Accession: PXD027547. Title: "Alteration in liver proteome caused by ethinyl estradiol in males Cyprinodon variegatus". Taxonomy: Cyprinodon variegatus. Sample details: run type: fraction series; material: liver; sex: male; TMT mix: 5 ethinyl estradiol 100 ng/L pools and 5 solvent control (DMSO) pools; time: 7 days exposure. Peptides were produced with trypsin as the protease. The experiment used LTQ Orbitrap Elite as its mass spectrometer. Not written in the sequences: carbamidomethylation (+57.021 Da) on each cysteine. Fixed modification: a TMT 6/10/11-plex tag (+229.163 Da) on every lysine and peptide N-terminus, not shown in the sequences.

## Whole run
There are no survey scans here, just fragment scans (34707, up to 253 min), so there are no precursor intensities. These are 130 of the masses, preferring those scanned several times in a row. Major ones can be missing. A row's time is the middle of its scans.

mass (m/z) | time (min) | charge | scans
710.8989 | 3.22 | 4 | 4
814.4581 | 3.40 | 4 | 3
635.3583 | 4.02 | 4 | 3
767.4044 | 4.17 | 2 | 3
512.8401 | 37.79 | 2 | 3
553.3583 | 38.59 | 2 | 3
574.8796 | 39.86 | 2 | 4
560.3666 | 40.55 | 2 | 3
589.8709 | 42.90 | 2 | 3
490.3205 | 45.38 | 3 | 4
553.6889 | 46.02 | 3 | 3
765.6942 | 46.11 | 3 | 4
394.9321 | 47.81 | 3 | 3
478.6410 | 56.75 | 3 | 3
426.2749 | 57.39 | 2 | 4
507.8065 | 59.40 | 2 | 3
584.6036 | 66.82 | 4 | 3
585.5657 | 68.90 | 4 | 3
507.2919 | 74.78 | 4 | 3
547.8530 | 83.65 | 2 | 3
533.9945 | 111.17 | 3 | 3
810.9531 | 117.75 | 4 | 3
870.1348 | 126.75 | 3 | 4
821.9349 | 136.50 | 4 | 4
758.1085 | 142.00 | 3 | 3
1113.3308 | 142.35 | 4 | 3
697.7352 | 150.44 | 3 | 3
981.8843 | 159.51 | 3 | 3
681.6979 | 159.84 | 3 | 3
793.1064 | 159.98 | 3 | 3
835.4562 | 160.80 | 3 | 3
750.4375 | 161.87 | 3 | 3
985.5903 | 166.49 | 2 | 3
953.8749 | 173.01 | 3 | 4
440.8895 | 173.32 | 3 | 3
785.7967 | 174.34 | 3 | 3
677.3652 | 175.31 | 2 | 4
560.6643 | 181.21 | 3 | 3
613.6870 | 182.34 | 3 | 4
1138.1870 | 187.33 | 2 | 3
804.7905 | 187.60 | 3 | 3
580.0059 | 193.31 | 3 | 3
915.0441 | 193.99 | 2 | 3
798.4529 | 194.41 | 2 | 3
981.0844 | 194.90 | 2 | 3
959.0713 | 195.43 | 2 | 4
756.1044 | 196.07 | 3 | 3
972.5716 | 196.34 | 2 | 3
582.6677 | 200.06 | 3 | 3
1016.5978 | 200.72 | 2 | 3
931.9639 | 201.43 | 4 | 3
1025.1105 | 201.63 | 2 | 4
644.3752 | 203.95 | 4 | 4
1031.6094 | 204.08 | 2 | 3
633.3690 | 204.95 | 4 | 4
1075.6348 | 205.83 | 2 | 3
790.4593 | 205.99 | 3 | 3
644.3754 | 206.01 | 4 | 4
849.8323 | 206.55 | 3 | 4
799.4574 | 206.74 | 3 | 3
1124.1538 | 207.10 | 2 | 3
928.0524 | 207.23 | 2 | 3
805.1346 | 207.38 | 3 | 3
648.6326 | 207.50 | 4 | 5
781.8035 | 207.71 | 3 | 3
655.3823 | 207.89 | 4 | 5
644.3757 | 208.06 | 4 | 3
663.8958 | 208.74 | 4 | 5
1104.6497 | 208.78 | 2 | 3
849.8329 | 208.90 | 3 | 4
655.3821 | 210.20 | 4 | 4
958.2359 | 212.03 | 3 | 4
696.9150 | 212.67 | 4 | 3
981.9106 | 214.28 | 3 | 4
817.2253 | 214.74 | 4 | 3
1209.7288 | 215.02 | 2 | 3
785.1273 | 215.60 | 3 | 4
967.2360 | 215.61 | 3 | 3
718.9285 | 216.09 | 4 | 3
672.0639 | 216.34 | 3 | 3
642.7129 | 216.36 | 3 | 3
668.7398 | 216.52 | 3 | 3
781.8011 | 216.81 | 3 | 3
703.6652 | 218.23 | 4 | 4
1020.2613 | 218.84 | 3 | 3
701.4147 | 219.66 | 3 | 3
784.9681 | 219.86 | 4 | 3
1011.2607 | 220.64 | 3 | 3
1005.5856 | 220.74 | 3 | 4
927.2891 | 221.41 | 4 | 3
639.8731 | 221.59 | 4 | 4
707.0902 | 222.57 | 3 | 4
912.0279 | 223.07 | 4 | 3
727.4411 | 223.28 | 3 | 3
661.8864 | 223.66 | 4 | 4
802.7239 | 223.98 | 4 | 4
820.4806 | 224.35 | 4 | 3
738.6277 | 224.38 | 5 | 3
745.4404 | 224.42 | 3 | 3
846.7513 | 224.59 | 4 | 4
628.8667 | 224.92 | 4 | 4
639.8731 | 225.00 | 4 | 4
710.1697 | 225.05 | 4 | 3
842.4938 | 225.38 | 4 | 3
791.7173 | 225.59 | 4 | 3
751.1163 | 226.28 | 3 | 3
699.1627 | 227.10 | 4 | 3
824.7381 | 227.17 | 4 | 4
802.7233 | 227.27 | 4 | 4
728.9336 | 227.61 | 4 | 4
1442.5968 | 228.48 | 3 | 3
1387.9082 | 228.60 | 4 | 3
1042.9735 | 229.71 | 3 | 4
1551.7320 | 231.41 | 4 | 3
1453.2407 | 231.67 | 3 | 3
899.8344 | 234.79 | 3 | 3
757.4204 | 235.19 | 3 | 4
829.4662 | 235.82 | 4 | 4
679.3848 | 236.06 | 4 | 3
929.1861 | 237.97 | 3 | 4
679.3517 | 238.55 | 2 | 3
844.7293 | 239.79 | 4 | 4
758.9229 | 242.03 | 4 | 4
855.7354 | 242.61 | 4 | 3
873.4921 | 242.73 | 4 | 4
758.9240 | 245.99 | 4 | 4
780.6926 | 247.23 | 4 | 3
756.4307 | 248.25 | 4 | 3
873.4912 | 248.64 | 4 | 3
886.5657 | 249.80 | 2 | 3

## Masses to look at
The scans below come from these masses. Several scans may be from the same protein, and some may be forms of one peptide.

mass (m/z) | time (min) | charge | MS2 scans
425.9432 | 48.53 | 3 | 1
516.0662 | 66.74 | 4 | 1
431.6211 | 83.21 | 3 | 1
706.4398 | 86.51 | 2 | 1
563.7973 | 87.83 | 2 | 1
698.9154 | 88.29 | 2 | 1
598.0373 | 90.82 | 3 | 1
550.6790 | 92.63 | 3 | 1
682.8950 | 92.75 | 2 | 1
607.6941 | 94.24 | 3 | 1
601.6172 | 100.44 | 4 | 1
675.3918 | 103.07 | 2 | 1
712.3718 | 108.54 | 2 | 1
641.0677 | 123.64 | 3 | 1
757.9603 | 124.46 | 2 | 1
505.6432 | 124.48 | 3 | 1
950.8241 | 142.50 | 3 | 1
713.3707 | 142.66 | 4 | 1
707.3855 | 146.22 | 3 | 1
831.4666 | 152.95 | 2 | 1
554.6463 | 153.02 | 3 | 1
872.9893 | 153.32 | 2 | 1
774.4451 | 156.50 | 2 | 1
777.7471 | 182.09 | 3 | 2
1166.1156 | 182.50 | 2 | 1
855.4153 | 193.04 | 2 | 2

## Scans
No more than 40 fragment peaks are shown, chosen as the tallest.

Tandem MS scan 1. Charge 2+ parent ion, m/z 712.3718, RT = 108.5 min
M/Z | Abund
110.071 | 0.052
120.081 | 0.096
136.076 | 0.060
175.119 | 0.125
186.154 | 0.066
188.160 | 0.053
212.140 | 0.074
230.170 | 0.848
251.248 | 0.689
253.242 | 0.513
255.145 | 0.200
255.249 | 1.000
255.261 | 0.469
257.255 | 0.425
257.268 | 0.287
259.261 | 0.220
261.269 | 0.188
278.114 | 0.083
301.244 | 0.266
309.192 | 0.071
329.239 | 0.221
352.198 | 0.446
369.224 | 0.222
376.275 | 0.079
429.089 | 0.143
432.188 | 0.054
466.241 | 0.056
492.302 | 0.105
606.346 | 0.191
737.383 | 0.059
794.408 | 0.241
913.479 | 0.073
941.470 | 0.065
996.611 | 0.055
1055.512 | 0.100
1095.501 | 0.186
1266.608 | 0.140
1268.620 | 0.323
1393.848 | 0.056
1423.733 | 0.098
Fragment matches: 175.12 [y(1) +R]; 369.22 [y(3) +PP]; 1095.50 [y(9)]; 329.24 [b(1) +V]; 492.30 [b(2) +Y]; 606.35 [b(3) +N]; 737.38 [b(4) +M]; 794.41 [b(5) +G]; 941.47 [b(6) +F]; 1055.51 [b(7) +N]; 255.15 [y(2)-NH3]; 352.20 [y(3)-NH3]; 466.24 [y(4)-NH3]; 301.24 [a(1)]; 913.48 [a(6)]; 1423.73 [prec]; 120.08 [imm F]; 136.08 [imm Y]; 230.17 [whole tag]
Sequences that fit: {"VYNMGFNPPR": "very strong, 99%"}

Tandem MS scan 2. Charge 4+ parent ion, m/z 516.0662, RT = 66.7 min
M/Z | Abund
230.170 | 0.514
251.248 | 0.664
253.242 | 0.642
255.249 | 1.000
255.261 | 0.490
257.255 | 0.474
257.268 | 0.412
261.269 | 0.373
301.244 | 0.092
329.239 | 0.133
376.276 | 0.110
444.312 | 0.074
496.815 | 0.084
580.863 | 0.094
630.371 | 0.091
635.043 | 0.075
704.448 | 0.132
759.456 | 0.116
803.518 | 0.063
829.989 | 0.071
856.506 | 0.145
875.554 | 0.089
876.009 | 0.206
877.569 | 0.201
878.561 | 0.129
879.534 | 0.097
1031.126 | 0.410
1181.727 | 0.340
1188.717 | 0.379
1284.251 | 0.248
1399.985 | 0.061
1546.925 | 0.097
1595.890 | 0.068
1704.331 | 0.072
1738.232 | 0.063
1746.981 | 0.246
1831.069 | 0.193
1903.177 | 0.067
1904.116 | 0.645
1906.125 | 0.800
Fragment matches: 376.28 [y(1) +K]; 759.46 [y(5)]; 856.51 [y(6) +P]; 879.53 [b(3) +KYE]; 496.82 [b(4)++ +L]; 1188.72 [b(6)-NH3]; 1031.13 [prec++]; 230.17 [whole tag]
Sequences that fit: {"KYELGRPPANTK": "strong, 90%"}

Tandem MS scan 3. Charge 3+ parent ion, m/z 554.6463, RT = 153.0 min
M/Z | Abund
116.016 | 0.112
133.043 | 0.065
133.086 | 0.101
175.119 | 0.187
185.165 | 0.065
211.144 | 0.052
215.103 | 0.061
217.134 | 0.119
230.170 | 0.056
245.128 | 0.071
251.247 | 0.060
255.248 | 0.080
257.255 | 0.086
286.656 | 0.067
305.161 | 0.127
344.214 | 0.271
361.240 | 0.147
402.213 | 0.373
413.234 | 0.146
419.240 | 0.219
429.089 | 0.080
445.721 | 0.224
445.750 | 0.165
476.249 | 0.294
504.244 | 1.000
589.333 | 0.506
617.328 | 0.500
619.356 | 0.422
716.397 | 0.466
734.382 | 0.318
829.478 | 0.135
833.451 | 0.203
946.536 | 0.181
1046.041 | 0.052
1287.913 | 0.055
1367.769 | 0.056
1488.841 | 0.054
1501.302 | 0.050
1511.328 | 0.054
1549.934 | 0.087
Fragment matches: 175.12 [y(1) +R]; 419.24 [y(3) +PF]; 619.36 [y(5) +SL]; 734.38 [y(6) +D]; 833.45 [y(7) +V]; 946.54 [y(8) +L]; 344.21 [b(1) +N]; 504.24 [b(2) +C]; 617.33 [b(3) +I]; 716.40 [b(4) +V]; 829.48 [b(5) +L]; 305.16 [y(2)-NH3]; 402.21 [y(3)-NH3]; 476.25 [a(2)]; 589.33 [a(3)]; 211.14 [internal LP]; 215.10 [internal VD]; 217.13 [internal PF-CO]; 245.13 [internal PF]; 133.04 [imm C(cam)]; 230.17 [whole tag]
Sequences that fit: {"NCIVLVDSLPFR": "very strong, 99%"}

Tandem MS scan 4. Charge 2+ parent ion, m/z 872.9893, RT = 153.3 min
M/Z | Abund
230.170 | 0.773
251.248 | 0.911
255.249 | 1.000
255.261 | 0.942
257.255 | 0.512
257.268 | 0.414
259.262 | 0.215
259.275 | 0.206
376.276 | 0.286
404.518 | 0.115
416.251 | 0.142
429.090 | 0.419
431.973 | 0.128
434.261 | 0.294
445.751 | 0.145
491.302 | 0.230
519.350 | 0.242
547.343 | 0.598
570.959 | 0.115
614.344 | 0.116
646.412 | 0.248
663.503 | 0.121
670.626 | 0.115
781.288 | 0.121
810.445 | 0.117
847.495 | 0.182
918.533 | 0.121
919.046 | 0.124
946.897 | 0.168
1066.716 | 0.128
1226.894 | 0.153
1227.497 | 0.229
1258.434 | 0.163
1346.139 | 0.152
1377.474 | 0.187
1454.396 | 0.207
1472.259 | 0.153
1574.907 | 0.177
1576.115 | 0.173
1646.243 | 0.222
Fragment matches: 376.28 [y(1) +K]; 491.30 [y(2) +D]; 434.26 [b(2) +GF]; 547.34 [b(3) +L]; 646.41 [b(4) +V]; 847.50 [b(6) +SN]; 416.25 [b(2)-H2O]; 519.35 [a(3)]; 230.17 [whole tag]
Sequences that fit: {"GFLVSNYLMDK": "very strong, 99%"}

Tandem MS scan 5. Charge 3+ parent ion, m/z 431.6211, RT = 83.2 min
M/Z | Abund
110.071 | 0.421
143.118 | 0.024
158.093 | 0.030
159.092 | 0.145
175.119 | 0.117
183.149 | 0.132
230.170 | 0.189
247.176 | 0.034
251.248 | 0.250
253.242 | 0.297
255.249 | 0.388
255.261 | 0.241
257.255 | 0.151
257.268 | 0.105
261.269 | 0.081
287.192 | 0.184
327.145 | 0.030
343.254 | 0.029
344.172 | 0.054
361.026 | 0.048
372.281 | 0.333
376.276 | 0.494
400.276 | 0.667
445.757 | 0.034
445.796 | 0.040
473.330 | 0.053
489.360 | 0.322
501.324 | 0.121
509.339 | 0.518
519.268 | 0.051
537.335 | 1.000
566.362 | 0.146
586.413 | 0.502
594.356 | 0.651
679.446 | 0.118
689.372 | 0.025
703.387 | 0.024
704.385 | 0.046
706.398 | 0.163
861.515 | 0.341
Fragment matches: 376.28 [y(1) +K]; 489.36 [y(2) +I]; 586.41 [y(3) +P]; 287.19 [b(1) +G]; 400.28 [b(2) +I]; 537.34 [b(3) +H]; 594.36 [b(4) +G]; 372.28 [a(2)]; 509.34 [a(3)]; 566.36 [a(4)]; 110.07 [imm H]; 230.17 [whole tag]
Sequences that fit: {"GIHGIPIK": "strong, 95%"}

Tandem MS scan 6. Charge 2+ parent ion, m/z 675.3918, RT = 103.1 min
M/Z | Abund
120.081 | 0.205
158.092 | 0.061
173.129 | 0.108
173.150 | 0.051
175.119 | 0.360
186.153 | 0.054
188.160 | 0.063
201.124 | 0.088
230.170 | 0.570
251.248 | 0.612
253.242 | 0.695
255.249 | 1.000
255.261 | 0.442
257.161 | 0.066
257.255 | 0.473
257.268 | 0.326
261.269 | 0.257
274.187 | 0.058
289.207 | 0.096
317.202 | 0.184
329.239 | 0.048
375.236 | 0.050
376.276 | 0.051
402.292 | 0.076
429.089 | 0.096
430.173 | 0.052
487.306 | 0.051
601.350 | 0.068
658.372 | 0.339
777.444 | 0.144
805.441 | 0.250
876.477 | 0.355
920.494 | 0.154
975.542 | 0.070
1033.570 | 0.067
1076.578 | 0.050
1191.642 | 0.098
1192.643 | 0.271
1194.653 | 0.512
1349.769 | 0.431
Fragment matches: 175.12 [y(1) +R]; 274.19 [y(2) +V]; 375.24 [y(3) +T]; 920.49 [y(9)]; 1033.57 [y(10) +I]; 317.20 [b(1) +S]; 487.31 [b(3) +IG]; 601.35 [b(4) +N]; 658.37 [b(5) +G]; 805.44 [b(6) +F]; 876.48 [b(7) +A]; 975.54 [b(8) +V]; 158.09 [y(1)-NH3]; 257.16 [y(2)-NH3]; 289.21 [a(1)]; 402.29 [a(2)]; 777.44 [a(6)]; 1349.77 [prec]; 120.08 [imm F]; 230.17 [whole tag]
Sequences that fit: {"SIGNGFAVTVR": "very strong, 99%"}

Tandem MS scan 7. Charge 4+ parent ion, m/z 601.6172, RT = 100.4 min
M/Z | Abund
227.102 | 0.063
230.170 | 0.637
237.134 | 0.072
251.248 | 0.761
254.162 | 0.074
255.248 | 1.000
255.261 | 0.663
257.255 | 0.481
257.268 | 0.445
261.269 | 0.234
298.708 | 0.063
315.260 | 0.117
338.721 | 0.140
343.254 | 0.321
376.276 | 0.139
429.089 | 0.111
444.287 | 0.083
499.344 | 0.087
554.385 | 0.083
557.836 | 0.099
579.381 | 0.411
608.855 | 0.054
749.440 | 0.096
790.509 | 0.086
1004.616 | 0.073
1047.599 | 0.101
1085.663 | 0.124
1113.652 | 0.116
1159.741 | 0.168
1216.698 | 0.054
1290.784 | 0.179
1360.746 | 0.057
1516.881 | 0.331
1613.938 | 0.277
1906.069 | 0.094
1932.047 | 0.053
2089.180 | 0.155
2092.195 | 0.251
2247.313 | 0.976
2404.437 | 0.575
Fragment matches: 376.28 [y(1) +K]; 1159.74 [y(6)]; 1290.78 [y(7) +M]; 1516.88 [y(9) +PE]; 1613.94 [y(10) +P]; 343.25 [b(1) +L]; 298.71 [b(3)++ +PR]; 790.51 [b(5) +PP]; 444.29 [b(6)++ +P]; 1113.65 [b(8) +PE]; 579.38 [b(3)-NH3]; 338.72 [b(4)-NH3++]; 315.26 [a(1)]; 1085.66 [a(8)]; 230.17 [whole tag]
Sequences that fit: {"LPRPPPPEMPESLKK": "very strong, 99%"}

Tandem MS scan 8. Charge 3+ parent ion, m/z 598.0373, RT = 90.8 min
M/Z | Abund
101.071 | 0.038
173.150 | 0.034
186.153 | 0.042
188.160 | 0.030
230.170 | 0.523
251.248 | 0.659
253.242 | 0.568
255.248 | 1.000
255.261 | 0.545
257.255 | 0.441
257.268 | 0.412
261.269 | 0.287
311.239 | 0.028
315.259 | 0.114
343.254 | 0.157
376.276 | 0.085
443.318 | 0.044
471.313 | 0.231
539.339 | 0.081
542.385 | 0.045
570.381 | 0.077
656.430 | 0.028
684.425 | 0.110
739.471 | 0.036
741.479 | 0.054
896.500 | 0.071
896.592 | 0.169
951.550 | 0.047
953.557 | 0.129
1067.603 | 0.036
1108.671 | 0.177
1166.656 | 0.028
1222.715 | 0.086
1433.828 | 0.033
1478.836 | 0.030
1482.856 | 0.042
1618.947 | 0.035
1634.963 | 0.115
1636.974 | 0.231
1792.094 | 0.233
Fragment matches: 376.28 [y(1) +K]; 539.34 [y(2) +Y]; 896.59 [y(3) +K]; 1108.67 [y(5) +PD]; 1222.72 [y(6) +N]; 343.25 [b(1) +L]; 471.31 [b(2) +Q]; 570.38 [b(3) +V]; 684.43 [b(4) +N]; 896.50 [b(6) +PD]; 315.26 [a(1)]; 443.32 [a(2)]; 542.39 [a(3)]; 656.43 [a(4)]; 1792.09 [prec]; 101.07 [imm Q]; 230.17 [whole tag]
Sequences that fit: {"LQVNPDKYK": "very strong, 99%"}

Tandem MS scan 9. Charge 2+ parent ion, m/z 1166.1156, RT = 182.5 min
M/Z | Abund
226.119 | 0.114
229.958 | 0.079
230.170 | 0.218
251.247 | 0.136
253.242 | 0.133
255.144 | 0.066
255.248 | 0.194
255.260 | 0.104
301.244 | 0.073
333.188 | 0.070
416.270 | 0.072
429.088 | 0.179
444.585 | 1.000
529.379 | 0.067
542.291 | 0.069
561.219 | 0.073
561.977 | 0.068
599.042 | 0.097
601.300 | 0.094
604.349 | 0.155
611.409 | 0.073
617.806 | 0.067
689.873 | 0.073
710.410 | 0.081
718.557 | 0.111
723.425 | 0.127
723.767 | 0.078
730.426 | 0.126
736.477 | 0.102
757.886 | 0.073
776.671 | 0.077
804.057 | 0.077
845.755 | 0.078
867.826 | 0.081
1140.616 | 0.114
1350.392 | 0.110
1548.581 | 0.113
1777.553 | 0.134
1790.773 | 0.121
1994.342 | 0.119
Fragment matches: 730.43 [y(6)]; 416.27 [b(2) +VS]; 604.35 [b(4) +TS]; 255.14 [y(2)-NH3]; 301.24 [a(1)]; 230.17 [whole tag]
Sequences that fit: {"VSTSFIPQYYADLFPTPR": "weak, 60%"}

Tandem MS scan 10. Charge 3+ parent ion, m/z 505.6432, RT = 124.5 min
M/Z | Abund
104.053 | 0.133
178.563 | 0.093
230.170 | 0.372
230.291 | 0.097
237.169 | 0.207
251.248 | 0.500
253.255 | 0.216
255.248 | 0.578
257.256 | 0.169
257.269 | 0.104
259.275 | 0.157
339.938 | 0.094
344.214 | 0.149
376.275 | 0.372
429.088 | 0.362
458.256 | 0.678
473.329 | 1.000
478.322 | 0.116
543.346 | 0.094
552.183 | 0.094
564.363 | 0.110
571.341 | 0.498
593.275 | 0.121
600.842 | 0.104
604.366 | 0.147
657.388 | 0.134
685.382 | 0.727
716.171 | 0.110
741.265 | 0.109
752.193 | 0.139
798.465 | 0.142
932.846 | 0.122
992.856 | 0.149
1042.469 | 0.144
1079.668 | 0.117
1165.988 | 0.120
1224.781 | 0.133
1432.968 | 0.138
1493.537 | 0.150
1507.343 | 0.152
Fragment matches: 376.28 [y(1) +K]; 473.33 [y(2) +P]; 237.17 [y(2)++]; 604.37 [y(3) +M]; 344.21 [b(1) +N]; 458.26 [b(2) +N]; 571.34 [b(3) +L]; 685.38 [b(4) +N]; 798.47 [b(5) +L]; 543.35 [a(3)]; 657.39 [a(4)]; 104.05 [imm M]; 230.17 [whole tag]
Sequences that fit: {"NNLNLLMPK": "very strong, 99%"}

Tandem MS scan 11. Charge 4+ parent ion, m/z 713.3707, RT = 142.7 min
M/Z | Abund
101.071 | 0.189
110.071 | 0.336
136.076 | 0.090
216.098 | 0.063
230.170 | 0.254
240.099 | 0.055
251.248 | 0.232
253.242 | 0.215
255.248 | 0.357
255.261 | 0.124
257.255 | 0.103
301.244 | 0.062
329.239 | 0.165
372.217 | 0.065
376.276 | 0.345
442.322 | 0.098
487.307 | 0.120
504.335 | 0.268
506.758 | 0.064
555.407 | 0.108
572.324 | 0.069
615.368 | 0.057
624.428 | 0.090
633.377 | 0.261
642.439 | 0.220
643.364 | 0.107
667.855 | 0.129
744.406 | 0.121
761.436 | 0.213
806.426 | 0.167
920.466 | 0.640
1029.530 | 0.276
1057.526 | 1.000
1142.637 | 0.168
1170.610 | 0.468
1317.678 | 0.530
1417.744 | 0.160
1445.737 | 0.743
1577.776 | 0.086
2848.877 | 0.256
Fragment matches: 376.28 [y(1) +K]; 504.34 [y(2) +Q]; 633.38 [y(3) +E]; 761.44 [y(4) +Q]; 329.24 [b(1) +V]; 572.32 [b(3) +NE]; 643.36 [b(4) +A]; 806.43 [b(5) +Y]; 920.47 [b(6) +N]; 1057.53 [b(7) +H]; 1170.61 [b(8) +L]; 1317.68 [b(9) +F]; 1445.74 [b(10) +Q]; 487.31 [y(2)-NH3]; 615.37 [y(3)-H2O]; 744.41 [y(4)-NH3]; 372.22 [y(4)-H2O++]; 301.24 [a(1)]; 1029.53 [a(7)]; 1417.74 [a(10)]; 216.10 [internal QS]; 101.07 [imm Q]; 110.07 [imm H]; 136.08 [imm Y]; 230.17 [whole tag]
Sequences that fit: {"VNEAYNHLFQMLGQSQQEQK": "very strong, 99%"}

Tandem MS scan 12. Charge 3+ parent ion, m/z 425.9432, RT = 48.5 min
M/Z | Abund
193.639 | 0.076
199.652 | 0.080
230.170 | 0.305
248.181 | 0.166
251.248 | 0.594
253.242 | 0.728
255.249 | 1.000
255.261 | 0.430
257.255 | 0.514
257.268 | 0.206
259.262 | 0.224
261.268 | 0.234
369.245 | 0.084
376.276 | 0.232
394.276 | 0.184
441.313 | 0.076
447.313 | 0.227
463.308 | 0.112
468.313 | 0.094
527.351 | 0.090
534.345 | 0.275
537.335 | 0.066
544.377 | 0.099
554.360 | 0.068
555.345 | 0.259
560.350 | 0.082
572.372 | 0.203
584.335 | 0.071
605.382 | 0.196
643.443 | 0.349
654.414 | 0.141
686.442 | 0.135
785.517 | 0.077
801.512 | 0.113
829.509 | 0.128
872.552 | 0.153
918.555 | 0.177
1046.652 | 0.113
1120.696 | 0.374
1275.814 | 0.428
Fragment matches: 376.28 [y(1) +K]; 447.31 [y(2) +A]; 534.35 [y(3) +S]; 605.38 [y(4) +A]; 193.64 [b(1)++ +R]; 572.37 [b(3) +VS]; 829.51 [b(6) +VAS]; 686.44 [y(5)-H2O]; 468.31 [b(2)-NH3]; 554.36 [b(3)-H2O]; 555.35 [b(3)-NH3]; 654.41 [b(4)-NH3]; 544.38 [a(3)]; 801.51 [a(6)]; 1275.81 [prec]; 230.17 [whole tag]
Sequences that fit: {"RVSVASAK": "very strong, 99%"}

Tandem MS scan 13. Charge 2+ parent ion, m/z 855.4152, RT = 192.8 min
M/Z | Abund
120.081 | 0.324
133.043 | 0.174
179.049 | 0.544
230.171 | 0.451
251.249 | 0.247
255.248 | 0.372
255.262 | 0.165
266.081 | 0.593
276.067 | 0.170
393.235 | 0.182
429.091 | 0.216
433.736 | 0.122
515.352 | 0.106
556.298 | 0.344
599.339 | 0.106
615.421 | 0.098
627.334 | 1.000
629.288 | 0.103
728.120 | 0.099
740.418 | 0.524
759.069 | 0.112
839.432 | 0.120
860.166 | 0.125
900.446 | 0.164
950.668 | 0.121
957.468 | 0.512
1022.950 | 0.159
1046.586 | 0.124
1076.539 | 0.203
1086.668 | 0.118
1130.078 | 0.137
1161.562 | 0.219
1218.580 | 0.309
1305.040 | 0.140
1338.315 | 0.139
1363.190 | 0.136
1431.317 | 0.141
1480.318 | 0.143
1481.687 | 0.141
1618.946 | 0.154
Fragment matches: 179.05 [y(1) +C]; 266.08 [y(2) +S]; 393.24 [b(1) +Y]; 556.30 [b(2) +Y]; 627.33 [b(3) +A]; 740.42 [b(4) +L]; 900.45 [b(5) +C]; 957.47 [b(6) +G]; 1161.56 [b(8) +FG]; 1218.58 [b(9) +G]; 599.34 [a(3)]; 120.08 [imm F]; 133.04 [imm C(cam)]; 230.17 [whole tag]
Sequences that fit: {"YYALCGFGGILSC": "very strong, 99%"}

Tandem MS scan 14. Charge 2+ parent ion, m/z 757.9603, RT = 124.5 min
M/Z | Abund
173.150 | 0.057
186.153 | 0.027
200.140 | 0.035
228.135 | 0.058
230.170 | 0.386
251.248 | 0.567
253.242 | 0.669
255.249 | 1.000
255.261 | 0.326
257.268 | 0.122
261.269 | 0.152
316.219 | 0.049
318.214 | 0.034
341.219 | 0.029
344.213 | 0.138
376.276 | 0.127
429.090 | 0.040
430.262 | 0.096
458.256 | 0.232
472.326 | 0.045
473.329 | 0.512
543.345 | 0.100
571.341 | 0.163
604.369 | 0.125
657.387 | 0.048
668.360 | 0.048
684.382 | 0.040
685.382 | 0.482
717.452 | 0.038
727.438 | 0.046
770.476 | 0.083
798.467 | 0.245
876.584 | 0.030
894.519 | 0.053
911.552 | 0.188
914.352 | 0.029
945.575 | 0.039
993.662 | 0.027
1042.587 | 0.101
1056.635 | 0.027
The same neutral mass as scan 10, in a different charge state and at about the same time. The peaks in common include scan 10's b(1), b(2), b(3), b(4), b(5), y(1), y(2) and y(3).
Fragment matches: 376.28 [y(1) +K]; 473.33 [y(2) +P]; 604.37 [y(3) +M]; 717.45 [y(4) +L]; 344.21 [b(1) +N]; 458.26 [b(2) +N]; 571.34 [b(3) +L]; 685.38 [b(4) +N]; 798.47 [b(5) +L]; 911.55 [b(6) +L]; 1042.59 [b(7) +M]; 668.36 [b(4)-NH3]; 894.52 [b(6)-NH3]; 316.22 [a(1)]; 430.26 [a(2)]; 543.35 [a(3)]; 657.39 [a(4)]; 770.48 [a(5)]; 200.14 [internal NL-CO]; 228.14 [internal NL]; 341.22 [internal LNL]; 230.17 [whole tag]
Sequences that fit: {"NNLNLLMPK": "very strong, 99%"}

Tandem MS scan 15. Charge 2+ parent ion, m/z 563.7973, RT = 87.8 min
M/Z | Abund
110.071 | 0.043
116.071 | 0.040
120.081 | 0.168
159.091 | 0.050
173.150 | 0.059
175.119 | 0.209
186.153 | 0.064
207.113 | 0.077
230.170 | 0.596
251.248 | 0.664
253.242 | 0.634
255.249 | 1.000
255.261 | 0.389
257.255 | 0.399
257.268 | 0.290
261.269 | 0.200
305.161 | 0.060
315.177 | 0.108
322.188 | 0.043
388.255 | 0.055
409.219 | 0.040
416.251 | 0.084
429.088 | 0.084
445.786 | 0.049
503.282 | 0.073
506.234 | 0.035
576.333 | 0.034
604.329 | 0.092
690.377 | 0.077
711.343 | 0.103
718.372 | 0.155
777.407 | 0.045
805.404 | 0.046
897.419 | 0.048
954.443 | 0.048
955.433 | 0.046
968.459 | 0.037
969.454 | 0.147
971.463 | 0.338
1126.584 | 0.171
Fragment matches: 175.12 [y(1) +R]; 322.19 [y(2) +F]; 409.22 [y(3) +S]; 711.34 [y(6) +STN]; 416.25 [b(1) +W]; 503.28 [b(2) +S]; 604.33 [b(3) +T]; 718.37 [b(4) +N]; 805.40 [b(5) +S]; 305.16 [y(2)-NH3]; 506.23 [y(4)-NH3]; 388.26 [a(1)]; 576.33 [a(3)]; 690.38 [a(4)]; 777.41 [a(5)]; 1126.58 [prec]; 120.08 [imm F]; 159.09 [imm W]; 230.17 [whole tag]
Sequences that fit: {"WSTNSFR": "very strong, 99%"}

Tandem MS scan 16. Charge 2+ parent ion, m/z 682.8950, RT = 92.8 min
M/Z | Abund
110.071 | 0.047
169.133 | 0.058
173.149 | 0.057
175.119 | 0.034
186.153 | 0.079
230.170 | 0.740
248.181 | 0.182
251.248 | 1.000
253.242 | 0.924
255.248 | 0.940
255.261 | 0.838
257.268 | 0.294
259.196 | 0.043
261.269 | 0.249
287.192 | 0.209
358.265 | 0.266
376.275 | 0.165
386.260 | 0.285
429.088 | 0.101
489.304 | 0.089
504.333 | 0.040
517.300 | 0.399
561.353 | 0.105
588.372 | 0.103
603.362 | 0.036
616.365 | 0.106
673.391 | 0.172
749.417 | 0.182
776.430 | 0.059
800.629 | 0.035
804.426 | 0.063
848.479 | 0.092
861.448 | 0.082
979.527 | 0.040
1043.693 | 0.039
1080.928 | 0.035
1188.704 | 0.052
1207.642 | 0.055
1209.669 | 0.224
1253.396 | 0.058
Fragment matches: 376.28 [y(1) +K]; 504.33 [y(2) +Q]; 561.35 [y(3) +G]; 749.42 [y(5) +GM]; 848.48 [y(6) +V]; 979.53 [y(7) +M]; 287.19 [b(1) +G]; 386.26 [b(2) +V]; 517.30 [b(3) +M]; 616.37 [b(4) +V]; 673.39 [b(5) +G]; 804.43 [b(6) +M]; 861.45 [b(7) +G]; 259.20 [a(1)]; 358.27 [a(2)]; 489.30 [a(3)]; 588.37 [a(4)]; 230.17 [whole tag]
Sequences that fit: {"GVMVGMGQK": "very strong, 99%"}

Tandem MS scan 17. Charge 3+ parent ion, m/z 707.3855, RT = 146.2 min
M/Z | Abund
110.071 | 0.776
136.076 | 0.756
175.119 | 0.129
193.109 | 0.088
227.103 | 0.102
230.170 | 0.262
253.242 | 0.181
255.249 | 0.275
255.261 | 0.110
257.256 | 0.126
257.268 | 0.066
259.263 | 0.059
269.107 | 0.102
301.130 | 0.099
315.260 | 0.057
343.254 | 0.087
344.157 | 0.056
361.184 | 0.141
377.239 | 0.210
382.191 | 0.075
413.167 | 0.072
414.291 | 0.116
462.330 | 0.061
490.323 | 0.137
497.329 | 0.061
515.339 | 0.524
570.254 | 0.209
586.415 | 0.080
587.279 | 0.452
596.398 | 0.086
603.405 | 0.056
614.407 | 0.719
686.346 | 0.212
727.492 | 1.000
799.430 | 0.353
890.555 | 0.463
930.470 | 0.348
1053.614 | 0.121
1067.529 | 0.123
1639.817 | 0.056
Fragment matches: 175.12 [y(1) +R]; 361.18 [y(3) +GE]; 587.28 [y(5) +PE]; 686.35 [y(6) +V]; 799.43 [y(7) +L]; 930.47 [y(8) +M]; 1067.53 [y(9) +H]; 343.25 [b(1) +I]; 414.29 [b(2) +A]; 515.34 [b(3) +T]; 614.41 [b(4) +V]; 727.49 [b(5) +L]; 890.56 [b(6) +Y]; 1053.61 [b(7) +Y]; 344.16 [y(3)-NH3]; 570.25 [y(5)-NH3]; 497.33 [b(3)-H2O]; 596.40 [b(4)-H2O]; 315.26 [a(1)]; 586.42 [a(4)]; 227.10 [internal PE]; 269.11 [internal HM]; 301.13 [internal YH]; 382.19 [internal HML]; 413.17 [internal PEGE]; 110.07 [imm H]; 136.08 [imm Y]; 230.17 [whole tag]
Sequences that fit: {"IATVLYYHMLVPEGER": "moderate, 75%"}

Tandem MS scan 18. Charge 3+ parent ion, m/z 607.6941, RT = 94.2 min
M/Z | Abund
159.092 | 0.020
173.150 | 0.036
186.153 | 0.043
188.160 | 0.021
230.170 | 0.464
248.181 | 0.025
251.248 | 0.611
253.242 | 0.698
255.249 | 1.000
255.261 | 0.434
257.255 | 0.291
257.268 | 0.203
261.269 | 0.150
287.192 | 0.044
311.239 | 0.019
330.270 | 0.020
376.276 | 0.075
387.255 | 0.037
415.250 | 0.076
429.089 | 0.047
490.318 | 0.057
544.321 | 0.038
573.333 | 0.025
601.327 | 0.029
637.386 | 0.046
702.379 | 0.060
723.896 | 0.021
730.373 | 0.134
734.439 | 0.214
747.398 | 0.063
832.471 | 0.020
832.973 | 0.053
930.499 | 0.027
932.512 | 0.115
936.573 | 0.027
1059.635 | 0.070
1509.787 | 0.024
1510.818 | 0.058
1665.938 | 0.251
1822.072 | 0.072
Fragment matches: 376.28 [y(1) +K]; 490.32 [y(2) +N]; 637.39 [y(3) +F]; 734.44 [y(4) +P]; 287.19 [b(1) +G]; 415.25 [b(2) +Q]; 601.33 [b(3) +W]; 730.37 [b(4) +E]; 544.32 [b(5)++ +K]; 387.26 [a(2)]; 573.33 [a(3)]; 702.38 [a(4)]; 159.09 [imm W]; 230.17 [whole tag]
Sequences that fit: {"GQWEKPFNK": "strong, 90%"}

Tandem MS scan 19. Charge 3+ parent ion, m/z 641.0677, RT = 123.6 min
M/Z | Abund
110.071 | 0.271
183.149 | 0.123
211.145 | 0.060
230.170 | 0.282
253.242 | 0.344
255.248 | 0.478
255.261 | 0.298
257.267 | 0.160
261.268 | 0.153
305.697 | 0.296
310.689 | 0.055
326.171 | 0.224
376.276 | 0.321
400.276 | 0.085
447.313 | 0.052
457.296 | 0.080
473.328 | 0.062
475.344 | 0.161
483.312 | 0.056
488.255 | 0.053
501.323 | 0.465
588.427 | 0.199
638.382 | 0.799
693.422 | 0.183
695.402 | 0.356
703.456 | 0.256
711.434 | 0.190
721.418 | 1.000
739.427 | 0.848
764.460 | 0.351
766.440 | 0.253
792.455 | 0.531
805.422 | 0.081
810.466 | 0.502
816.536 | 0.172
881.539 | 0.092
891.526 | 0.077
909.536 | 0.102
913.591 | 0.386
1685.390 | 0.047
Fragment matches: 376.28 [y(1) +K]; 475.34 [y(2) +V]; 588.43 [y(3) +L]; 703.46 [y(4) +D]; 816.54 [y(5) +L]; 913.59 [y(6) +P]; 457.30 [y(6)++]; 400.28 [b(2) +GL]; 501.32 [b(3) +T]; 638.38 [b(4) +H]; 739.43 [b(5) +T]; 810.47 [b(6) +A]; 909.54 [b(7) +V]; 483.31 [b(3)-H2O]; 310.69 [b(4)-H2O++]; 721.42 [b(5)-H2O]; 792.46 [b(6)-H2O]; 891.53 [b(7)-H2O]; 764.46 [b(13)-H2O++]; 473.33 [a(3)]; 711.43 [a(5)]; 881.54 [a(7)]; 183.15 [internal PL-CO]; 211.15 [internal PL]; 326.17 [internal PLD]; 110.07 [imm H]; 230.17 [whole tag]
Sequences that fit: {"GLTHTAVVPLDLVK": "very strong, 99%"}

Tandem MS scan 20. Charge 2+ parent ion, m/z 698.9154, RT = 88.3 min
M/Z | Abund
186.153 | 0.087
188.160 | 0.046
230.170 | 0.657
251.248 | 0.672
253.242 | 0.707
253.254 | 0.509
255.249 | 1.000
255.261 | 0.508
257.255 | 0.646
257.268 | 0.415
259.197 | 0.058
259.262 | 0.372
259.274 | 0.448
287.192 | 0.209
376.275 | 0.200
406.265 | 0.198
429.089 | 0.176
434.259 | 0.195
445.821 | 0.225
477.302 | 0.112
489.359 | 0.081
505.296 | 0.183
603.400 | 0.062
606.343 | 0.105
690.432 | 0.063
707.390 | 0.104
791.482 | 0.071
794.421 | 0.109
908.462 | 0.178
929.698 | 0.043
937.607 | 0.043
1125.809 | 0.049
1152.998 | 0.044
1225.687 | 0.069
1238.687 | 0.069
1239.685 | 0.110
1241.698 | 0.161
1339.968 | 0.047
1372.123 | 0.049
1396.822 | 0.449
Fragment matches: 376.28 [y(1) +K]; 489.36 [y(2) +L]; 603.40 [y(3) +N]; 690.43 [y(4) +S]; 791.48 [y(5) +T]; 287.19 [b(1) +G]; 434.26 [b(2) +F]; 505.30 [b(3) +A]; 606.34 [b(4) +T]; 707.39 [b(5) +T]; 794.42 [b(6) +S]; 908.46 [b(7) +N]; 259.20 [a(1)]; 406.27 [a(2)]; 477.30 [a(3)]; 1396.82 [prec]; 230.17 [whole tag]
Sequences that fit: {"GFATTSNLK": "very strong, 99%"}

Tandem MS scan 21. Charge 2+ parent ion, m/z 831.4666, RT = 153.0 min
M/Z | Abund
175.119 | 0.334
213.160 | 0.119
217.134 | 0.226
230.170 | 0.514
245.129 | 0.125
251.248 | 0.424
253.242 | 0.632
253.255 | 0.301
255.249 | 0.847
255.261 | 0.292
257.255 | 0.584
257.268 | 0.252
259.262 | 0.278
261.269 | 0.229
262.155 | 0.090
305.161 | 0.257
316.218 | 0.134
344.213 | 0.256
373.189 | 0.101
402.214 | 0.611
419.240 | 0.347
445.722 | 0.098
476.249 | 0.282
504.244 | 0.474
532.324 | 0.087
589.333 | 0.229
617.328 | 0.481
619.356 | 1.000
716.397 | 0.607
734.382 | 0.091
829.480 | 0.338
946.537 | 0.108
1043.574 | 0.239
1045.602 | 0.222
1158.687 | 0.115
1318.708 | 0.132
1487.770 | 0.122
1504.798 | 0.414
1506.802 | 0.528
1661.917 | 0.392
The same neutral mass as scan 3, in a different charge state and at about the same time. Recurring here: scan 3's b(3), b(4), b(5), y(1), y(3), y(5), y(6) and y(8).
Fragment matches: 175.12 [y(1) +R]; 419.24 [y(3) +PF]; 532.32 [y(4) +L]; 619.36 [y(5) +S]; 734.38 [y(6) +D]; 946.54 [y(8) +LV]; 1045.60 [y(9) +V]; 1158.69 [y(10) +I]; 1318.71 [y(11) +C]; 344.21 [b(1) +N]; 504.24 [b(2) +C]; 617.33 [b(3) +I]; 716.40 [b(4) +V]; 829.48 [b(5) +L]; 1043.57 [b(7) +VD]; 305.16 [y(2)-NH3]; 402.21 [y(3)-NH3]; 316.22 [a(1)]; 476.25 [a(2)]; 589.33 [a(3)]; 1661.92 [prec]; 213.16 [internal IV]; 217.13 [internal PF-CO]; 245.13 [internal PF]; 373.19 [internal CIV]; 230.17 [whole tag]
Sequences that fit: {"NCIVLVDSLPFR": "very strong, 99%"}

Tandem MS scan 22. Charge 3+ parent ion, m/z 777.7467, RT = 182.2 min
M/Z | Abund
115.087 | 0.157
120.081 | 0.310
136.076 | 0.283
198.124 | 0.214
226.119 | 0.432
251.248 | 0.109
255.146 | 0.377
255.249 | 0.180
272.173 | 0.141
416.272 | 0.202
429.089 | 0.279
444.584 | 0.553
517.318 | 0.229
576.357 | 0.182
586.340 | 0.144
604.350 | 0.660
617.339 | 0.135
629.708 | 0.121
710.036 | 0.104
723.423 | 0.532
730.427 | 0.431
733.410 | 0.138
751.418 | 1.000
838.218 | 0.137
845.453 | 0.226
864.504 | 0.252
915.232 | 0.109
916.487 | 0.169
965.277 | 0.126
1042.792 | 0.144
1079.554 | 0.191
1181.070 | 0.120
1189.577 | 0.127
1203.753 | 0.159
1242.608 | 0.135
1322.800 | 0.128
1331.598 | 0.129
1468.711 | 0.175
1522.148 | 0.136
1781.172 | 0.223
Fragment matches: 272.17 [y(2) +PR]; 617.34 [y(5) +FPT]; 730.43 [y(6) +L]; 845.45 [y(7) +D]; 916.49 [y(8) +A]; 1079.55 [y(9) +Y]; 1242.61 [y(10) +Y]; 416.27 [b(2) +VS]; 517.32 [b(3) +T]; 604.35 [b(4) +S]; 751.42 [b(5) +F]; 864.50 [b(6) +I]; 255.15 [y(2)-NH3]; 586.34 [b(4)-H2O]; 733.41 [b(5)-H2O]; 576.36 [a(4)]; 723.42 [a(5)]; 198.12 [internal PQ-CO]; 226.12 [internal PQ]; 120.08 [imm F]; 136.08 [imm Y]
Sequences that fit: {"VSTSFIPQYYADLFPTPR": "very strong, 99%"}

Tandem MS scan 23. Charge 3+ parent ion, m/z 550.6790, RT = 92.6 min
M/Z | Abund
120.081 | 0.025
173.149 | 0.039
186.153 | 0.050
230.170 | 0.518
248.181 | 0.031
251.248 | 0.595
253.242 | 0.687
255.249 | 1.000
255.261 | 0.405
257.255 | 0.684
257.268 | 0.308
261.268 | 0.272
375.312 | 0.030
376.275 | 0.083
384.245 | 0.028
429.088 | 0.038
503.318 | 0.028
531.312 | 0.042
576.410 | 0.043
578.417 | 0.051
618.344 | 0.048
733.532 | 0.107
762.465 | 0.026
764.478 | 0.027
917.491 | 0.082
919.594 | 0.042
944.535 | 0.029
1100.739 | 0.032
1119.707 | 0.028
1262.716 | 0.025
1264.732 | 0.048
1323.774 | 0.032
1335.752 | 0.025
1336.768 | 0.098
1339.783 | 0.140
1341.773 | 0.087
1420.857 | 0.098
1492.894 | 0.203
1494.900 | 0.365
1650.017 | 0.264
Fragment matches: 376.28 [y(1) +K]; 733.53 [y(2) +K]; 919.59 [y(4) +AD]; 1119.71 [y(6) +SI]; 384.25 [b(2) +PG]; 531.31 [b(3) +F]; 618.34 [b(4) +S]; 917.49 [b(7) +IAD]; 503.32 [a(3)]; 1650.02 [prec]; 120.08 [imm F]; 230.17 [whole tag]
Sequences that fit: {"PGFSIADKK": "strong, 90%"}

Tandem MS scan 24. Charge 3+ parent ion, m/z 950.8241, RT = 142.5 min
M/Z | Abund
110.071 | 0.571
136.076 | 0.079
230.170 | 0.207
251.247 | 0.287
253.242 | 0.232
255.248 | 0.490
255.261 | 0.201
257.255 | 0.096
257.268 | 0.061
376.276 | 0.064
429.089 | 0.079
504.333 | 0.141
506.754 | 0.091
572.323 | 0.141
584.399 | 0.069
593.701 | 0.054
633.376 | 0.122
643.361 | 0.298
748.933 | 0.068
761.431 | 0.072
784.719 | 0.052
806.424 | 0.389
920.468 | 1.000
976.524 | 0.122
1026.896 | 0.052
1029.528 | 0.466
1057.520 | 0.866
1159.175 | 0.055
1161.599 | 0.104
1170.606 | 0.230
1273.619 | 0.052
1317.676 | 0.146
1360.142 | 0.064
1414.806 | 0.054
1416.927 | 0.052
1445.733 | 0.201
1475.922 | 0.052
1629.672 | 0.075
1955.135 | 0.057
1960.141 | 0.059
The same neutral mass as scan 11, at another charge and at about the same time. Recurring here: scan 11's b(7), b(8), b(9), b(10), y(1), y(2), y(3) and y(4).
Fragment matches: 376.28 [y(1) +K]; 504.33 [y(2) +Q]; 633.38 [y(3) +E]; 761.43 [y(4) +Q]; 976.52 [y(6) +SQ]; 1161.60 [y(8) +GQ]; 572.32 [b(3) +VNE]; 643.36 [b(4) +A]; 806.42 [b(5) +Y]; 920.47 [b(6) +N]; 1057.52 [b(7) +H]; 1170.61 [b(8) +L]; 1317.68 [b(9) +F]; 1445.73 [b(10) +Q]; 1029.53 [a(7)]; 110.07 [imm H]; 136.08 [imm Y]; 230.17 [whole tag]
Sequences that fit: {"VNEAYNHLFQMLGQSQQEQK": "very strong, 99%"}

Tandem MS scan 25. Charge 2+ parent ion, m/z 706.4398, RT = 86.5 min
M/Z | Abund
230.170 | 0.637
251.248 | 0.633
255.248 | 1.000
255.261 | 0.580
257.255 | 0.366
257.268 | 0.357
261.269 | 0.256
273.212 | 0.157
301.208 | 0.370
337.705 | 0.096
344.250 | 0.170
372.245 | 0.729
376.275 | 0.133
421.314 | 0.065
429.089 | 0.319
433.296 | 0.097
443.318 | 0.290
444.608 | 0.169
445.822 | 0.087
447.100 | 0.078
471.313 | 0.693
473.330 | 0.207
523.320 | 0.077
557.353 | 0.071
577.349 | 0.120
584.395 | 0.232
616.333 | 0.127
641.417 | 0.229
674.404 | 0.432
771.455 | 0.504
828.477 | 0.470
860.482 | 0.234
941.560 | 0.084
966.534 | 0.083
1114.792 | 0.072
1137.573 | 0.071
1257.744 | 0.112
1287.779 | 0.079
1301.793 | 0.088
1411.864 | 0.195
Fragment matches: 376.28 [y(1) +K]; 433.30 [y(2) +G]; 577.35 [y(4) +GS]; 674.40 [y(5) +P]; 337.71 [y(5)++]; 771.46 [y(6) +P]; 828.48 [y(7) +G]; 941.56 [y(8) +L]; 301.21 [b(1) +A]; 372.25 [b(2) +A]; 471.31 [b(3) +V]; 584.40 [b(4) +L]; 641.42 [b(5) +G]; 273.21 [a(1)]; 344.25 [a(2)]; 443.32 [a(3)]; 1411.86 [prec]; 230.17 [whole tag]
Sequences that fit: {"AAVLGPPGSGK": "very strong, 99%"}

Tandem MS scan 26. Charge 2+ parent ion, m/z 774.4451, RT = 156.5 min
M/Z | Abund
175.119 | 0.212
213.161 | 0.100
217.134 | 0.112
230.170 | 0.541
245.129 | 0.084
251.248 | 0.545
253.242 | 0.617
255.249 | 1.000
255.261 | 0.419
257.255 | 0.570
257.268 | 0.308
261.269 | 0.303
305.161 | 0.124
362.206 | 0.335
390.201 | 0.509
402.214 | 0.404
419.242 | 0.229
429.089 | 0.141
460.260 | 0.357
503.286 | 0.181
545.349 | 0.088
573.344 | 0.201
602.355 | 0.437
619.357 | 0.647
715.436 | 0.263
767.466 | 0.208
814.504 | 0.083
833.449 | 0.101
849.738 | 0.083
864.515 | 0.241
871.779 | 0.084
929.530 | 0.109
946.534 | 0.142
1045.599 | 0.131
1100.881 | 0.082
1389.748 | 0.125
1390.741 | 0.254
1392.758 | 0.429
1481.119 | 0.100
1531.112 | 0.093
Relative to scan 3, the neutral mass is about 114.04 Da lighter. Shared peaks include scan 3's y(1), y(3), y(5), y(7) and y(8). Moved by the same mass: that scan's b(2) to 390.20 (b(1) here), b(3) to 503.29 (b(2) here), b(4) to 602.36 (b(3) here), b(5) to 715.44 (b(4) here).
Fragment matches: 175.12 [y(1) +R]; 419.24 [y(3) +PF]; 619.36 [y(5) +SL]; 833.45 [y(7) +VD]; 946.53 [y(8) +L]; 1045.60 [y(9) +V]; 390.20 [b(1) +C]; 503.29 [b(2) +I]; 602.36 [b(3) +V]; 715.44 [b(4) +L]; 814.50 [b(5) +V]; 929.53 [b(6) +D]; 305.16 [y(2)-NH3]; 402.21 [y(3)-NH3]; 362.21 [a(1)]; 230.17 [whole tag]
Sequences that fit: {"CIVLVDSLPFR": "very strong, 99%"}

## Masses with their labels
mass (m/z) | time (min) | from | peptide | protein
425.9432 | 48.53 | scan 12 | RVSVASAK | D-arabinitol 2-dehydrogenase [ribulose-forming] (A0A3Q2EF93)
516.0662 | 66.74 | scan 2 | KYELGRPPANTK | 40S ribosomal protein S8 (A0A3Q2EBP2)
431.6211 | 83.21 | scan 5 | GIHGIPIK | D-arabinitol 2-dehydrogenase [ribulose-forming] (A0A3Q2EF93)
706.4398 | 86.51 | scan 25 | AAVLGPPGSGK | Adenylate kinase 4 (A0A3Q2CA77)
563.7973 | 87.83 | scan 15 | WSTNSFR | Transport and golgi organization 2 homolog (Drosophila) (A0A3Q2CNM8)
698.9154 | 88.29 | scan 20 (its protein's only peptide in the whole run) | GFATTSNLK | Si:ch211-198a12.6 (A0A3Q2D0H5) (rests on one peptide)
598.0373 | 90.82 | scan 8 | LQVNPDKYK | Solute carrier family 25 member 3 (A0A3Q2DGA7)
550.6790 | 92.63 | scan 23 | PGFSIADKK | Large ribosomal subunit protein uL5 (A0A3Q2DCD6)
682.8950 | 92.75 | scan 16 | GVMVGMGQK | ACTG1
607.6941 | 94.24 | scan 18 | GQWEKPFNK | Serpin domain-containing protein (A0A3Q2DLZ7)
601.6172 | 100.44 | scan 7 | LPRPPPPEMPESLKK | Solute carrier family 25 member 3 (A0A3Q2DGA7)
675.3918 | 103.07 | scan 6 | SIGNGFAVTVR | Solute carrier family 25 member 3 (A0A3Q2DGA7)
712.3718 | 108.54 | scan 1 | VYNMGFNPPR | Adenylate kinase 4 (A0A3Q2CA77)
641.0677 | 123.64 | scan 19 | GLTHTAVVPLDLVK | Solute carrier family 25 member 3 (A0A3Q2DGA7)
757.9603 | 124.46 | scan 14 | NNLNLLMPK | Serpin domain-containing protein (A0A3Q2DLZ7)
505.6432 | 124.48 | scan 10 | NNLNLLMPK | Serpin domain-containing protein (A0A3Q2DLZ7)
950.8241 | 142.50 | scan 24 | VNEAYNHLFQMLGQSQQEQK | Serpin domain-containing protein (A0A3Q2DLZ7)
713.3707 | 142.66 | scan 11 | VNEAYNHLFQMLGQSQQEQK | Serpin domain-containing protein (A0A3Q2DLZ7)
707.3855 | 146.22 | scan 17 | IATVLYYHMLVPEGER (uncertain) | -
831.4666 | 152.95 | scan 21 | NCIVLVDSLPFR | 40S ribosomal protein S8 (A0A3Q2EBP2)
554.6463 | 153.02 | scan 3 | NCIVLVDSLPFR | 40S ribosomal protein S8 (A0A3Q2EBP2)
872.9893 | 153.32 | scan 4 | GFLVSNYLMDK | Transport and golgi organization 2 homolog (Drosophila) (A0A3Q2CNM8)
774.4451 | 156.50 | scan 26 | CIVLVDSLPFR | 40S ribosomal protein S8 (A0A3Q2EBP2)
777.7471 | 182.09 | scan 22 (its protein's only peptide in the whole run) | VSTSFIPQYYADLFPTPR | Methylcrotonoyl-CoA carboxylase subunit alpha, mitochondrial (A0A3Q2GJS0) (rests on one peptide)
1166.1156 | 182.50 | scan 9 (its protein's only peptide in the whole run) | VSTSFIPQYYADLFPTPR (uncertain) | Methylcrotonoyl-CoA carboxylase subunit alpha, mitochondrial (A0A3Q2GJS0), if the peptide is right (rests on one peptide)
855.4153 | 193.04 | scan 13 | YYALCGFGGILSC | Solute carrier family 25 member 3 (A0A3Q2DGA7)

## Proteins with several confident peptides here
- Scans 1 and 25: 2 peptides of Adenylate kinase 4 (A0A3Q2CA77). These scans cover residues 7-17 and 134-143 of its 206 residues.
- Scans 2, 3, 21 and 26: 3 peptides of 40S ribosomal protein S8 (A0A3Q2EBP2). These scans cover residues 56-67 and 129-140 of its 238 residues.
- Scans 4 and 15: 2 peptides of Transport and golgi organization 2 homolog (Drosophila) (A0A3Q2CNM8). These scans cover residues 89-99 and 264-270 of its 275 residues.
- Scans 5 and 12: 2 peptides of D-arabinitol 2-dehydrogenase [ribulose-forming] (A0A3Q2EF93). These scans cover residues 266-273 and 350-357 of its 547 residues.
- Scans 6, 7, 8, 13 and 19: 5 peptides of Solute carrier family 25 member 3 (A0A3Q2DGA7). These scans cover residues 55-81, 84-103 and 282-296 of its 302 residues.
- Scans 10, 11, 14, 18 and 24: 3 peptides of Serpin domain-containing protein (A0A3Q2DLZ7). These scans cover residues 104-123, 204-212 and 294-302 of its 406 residues.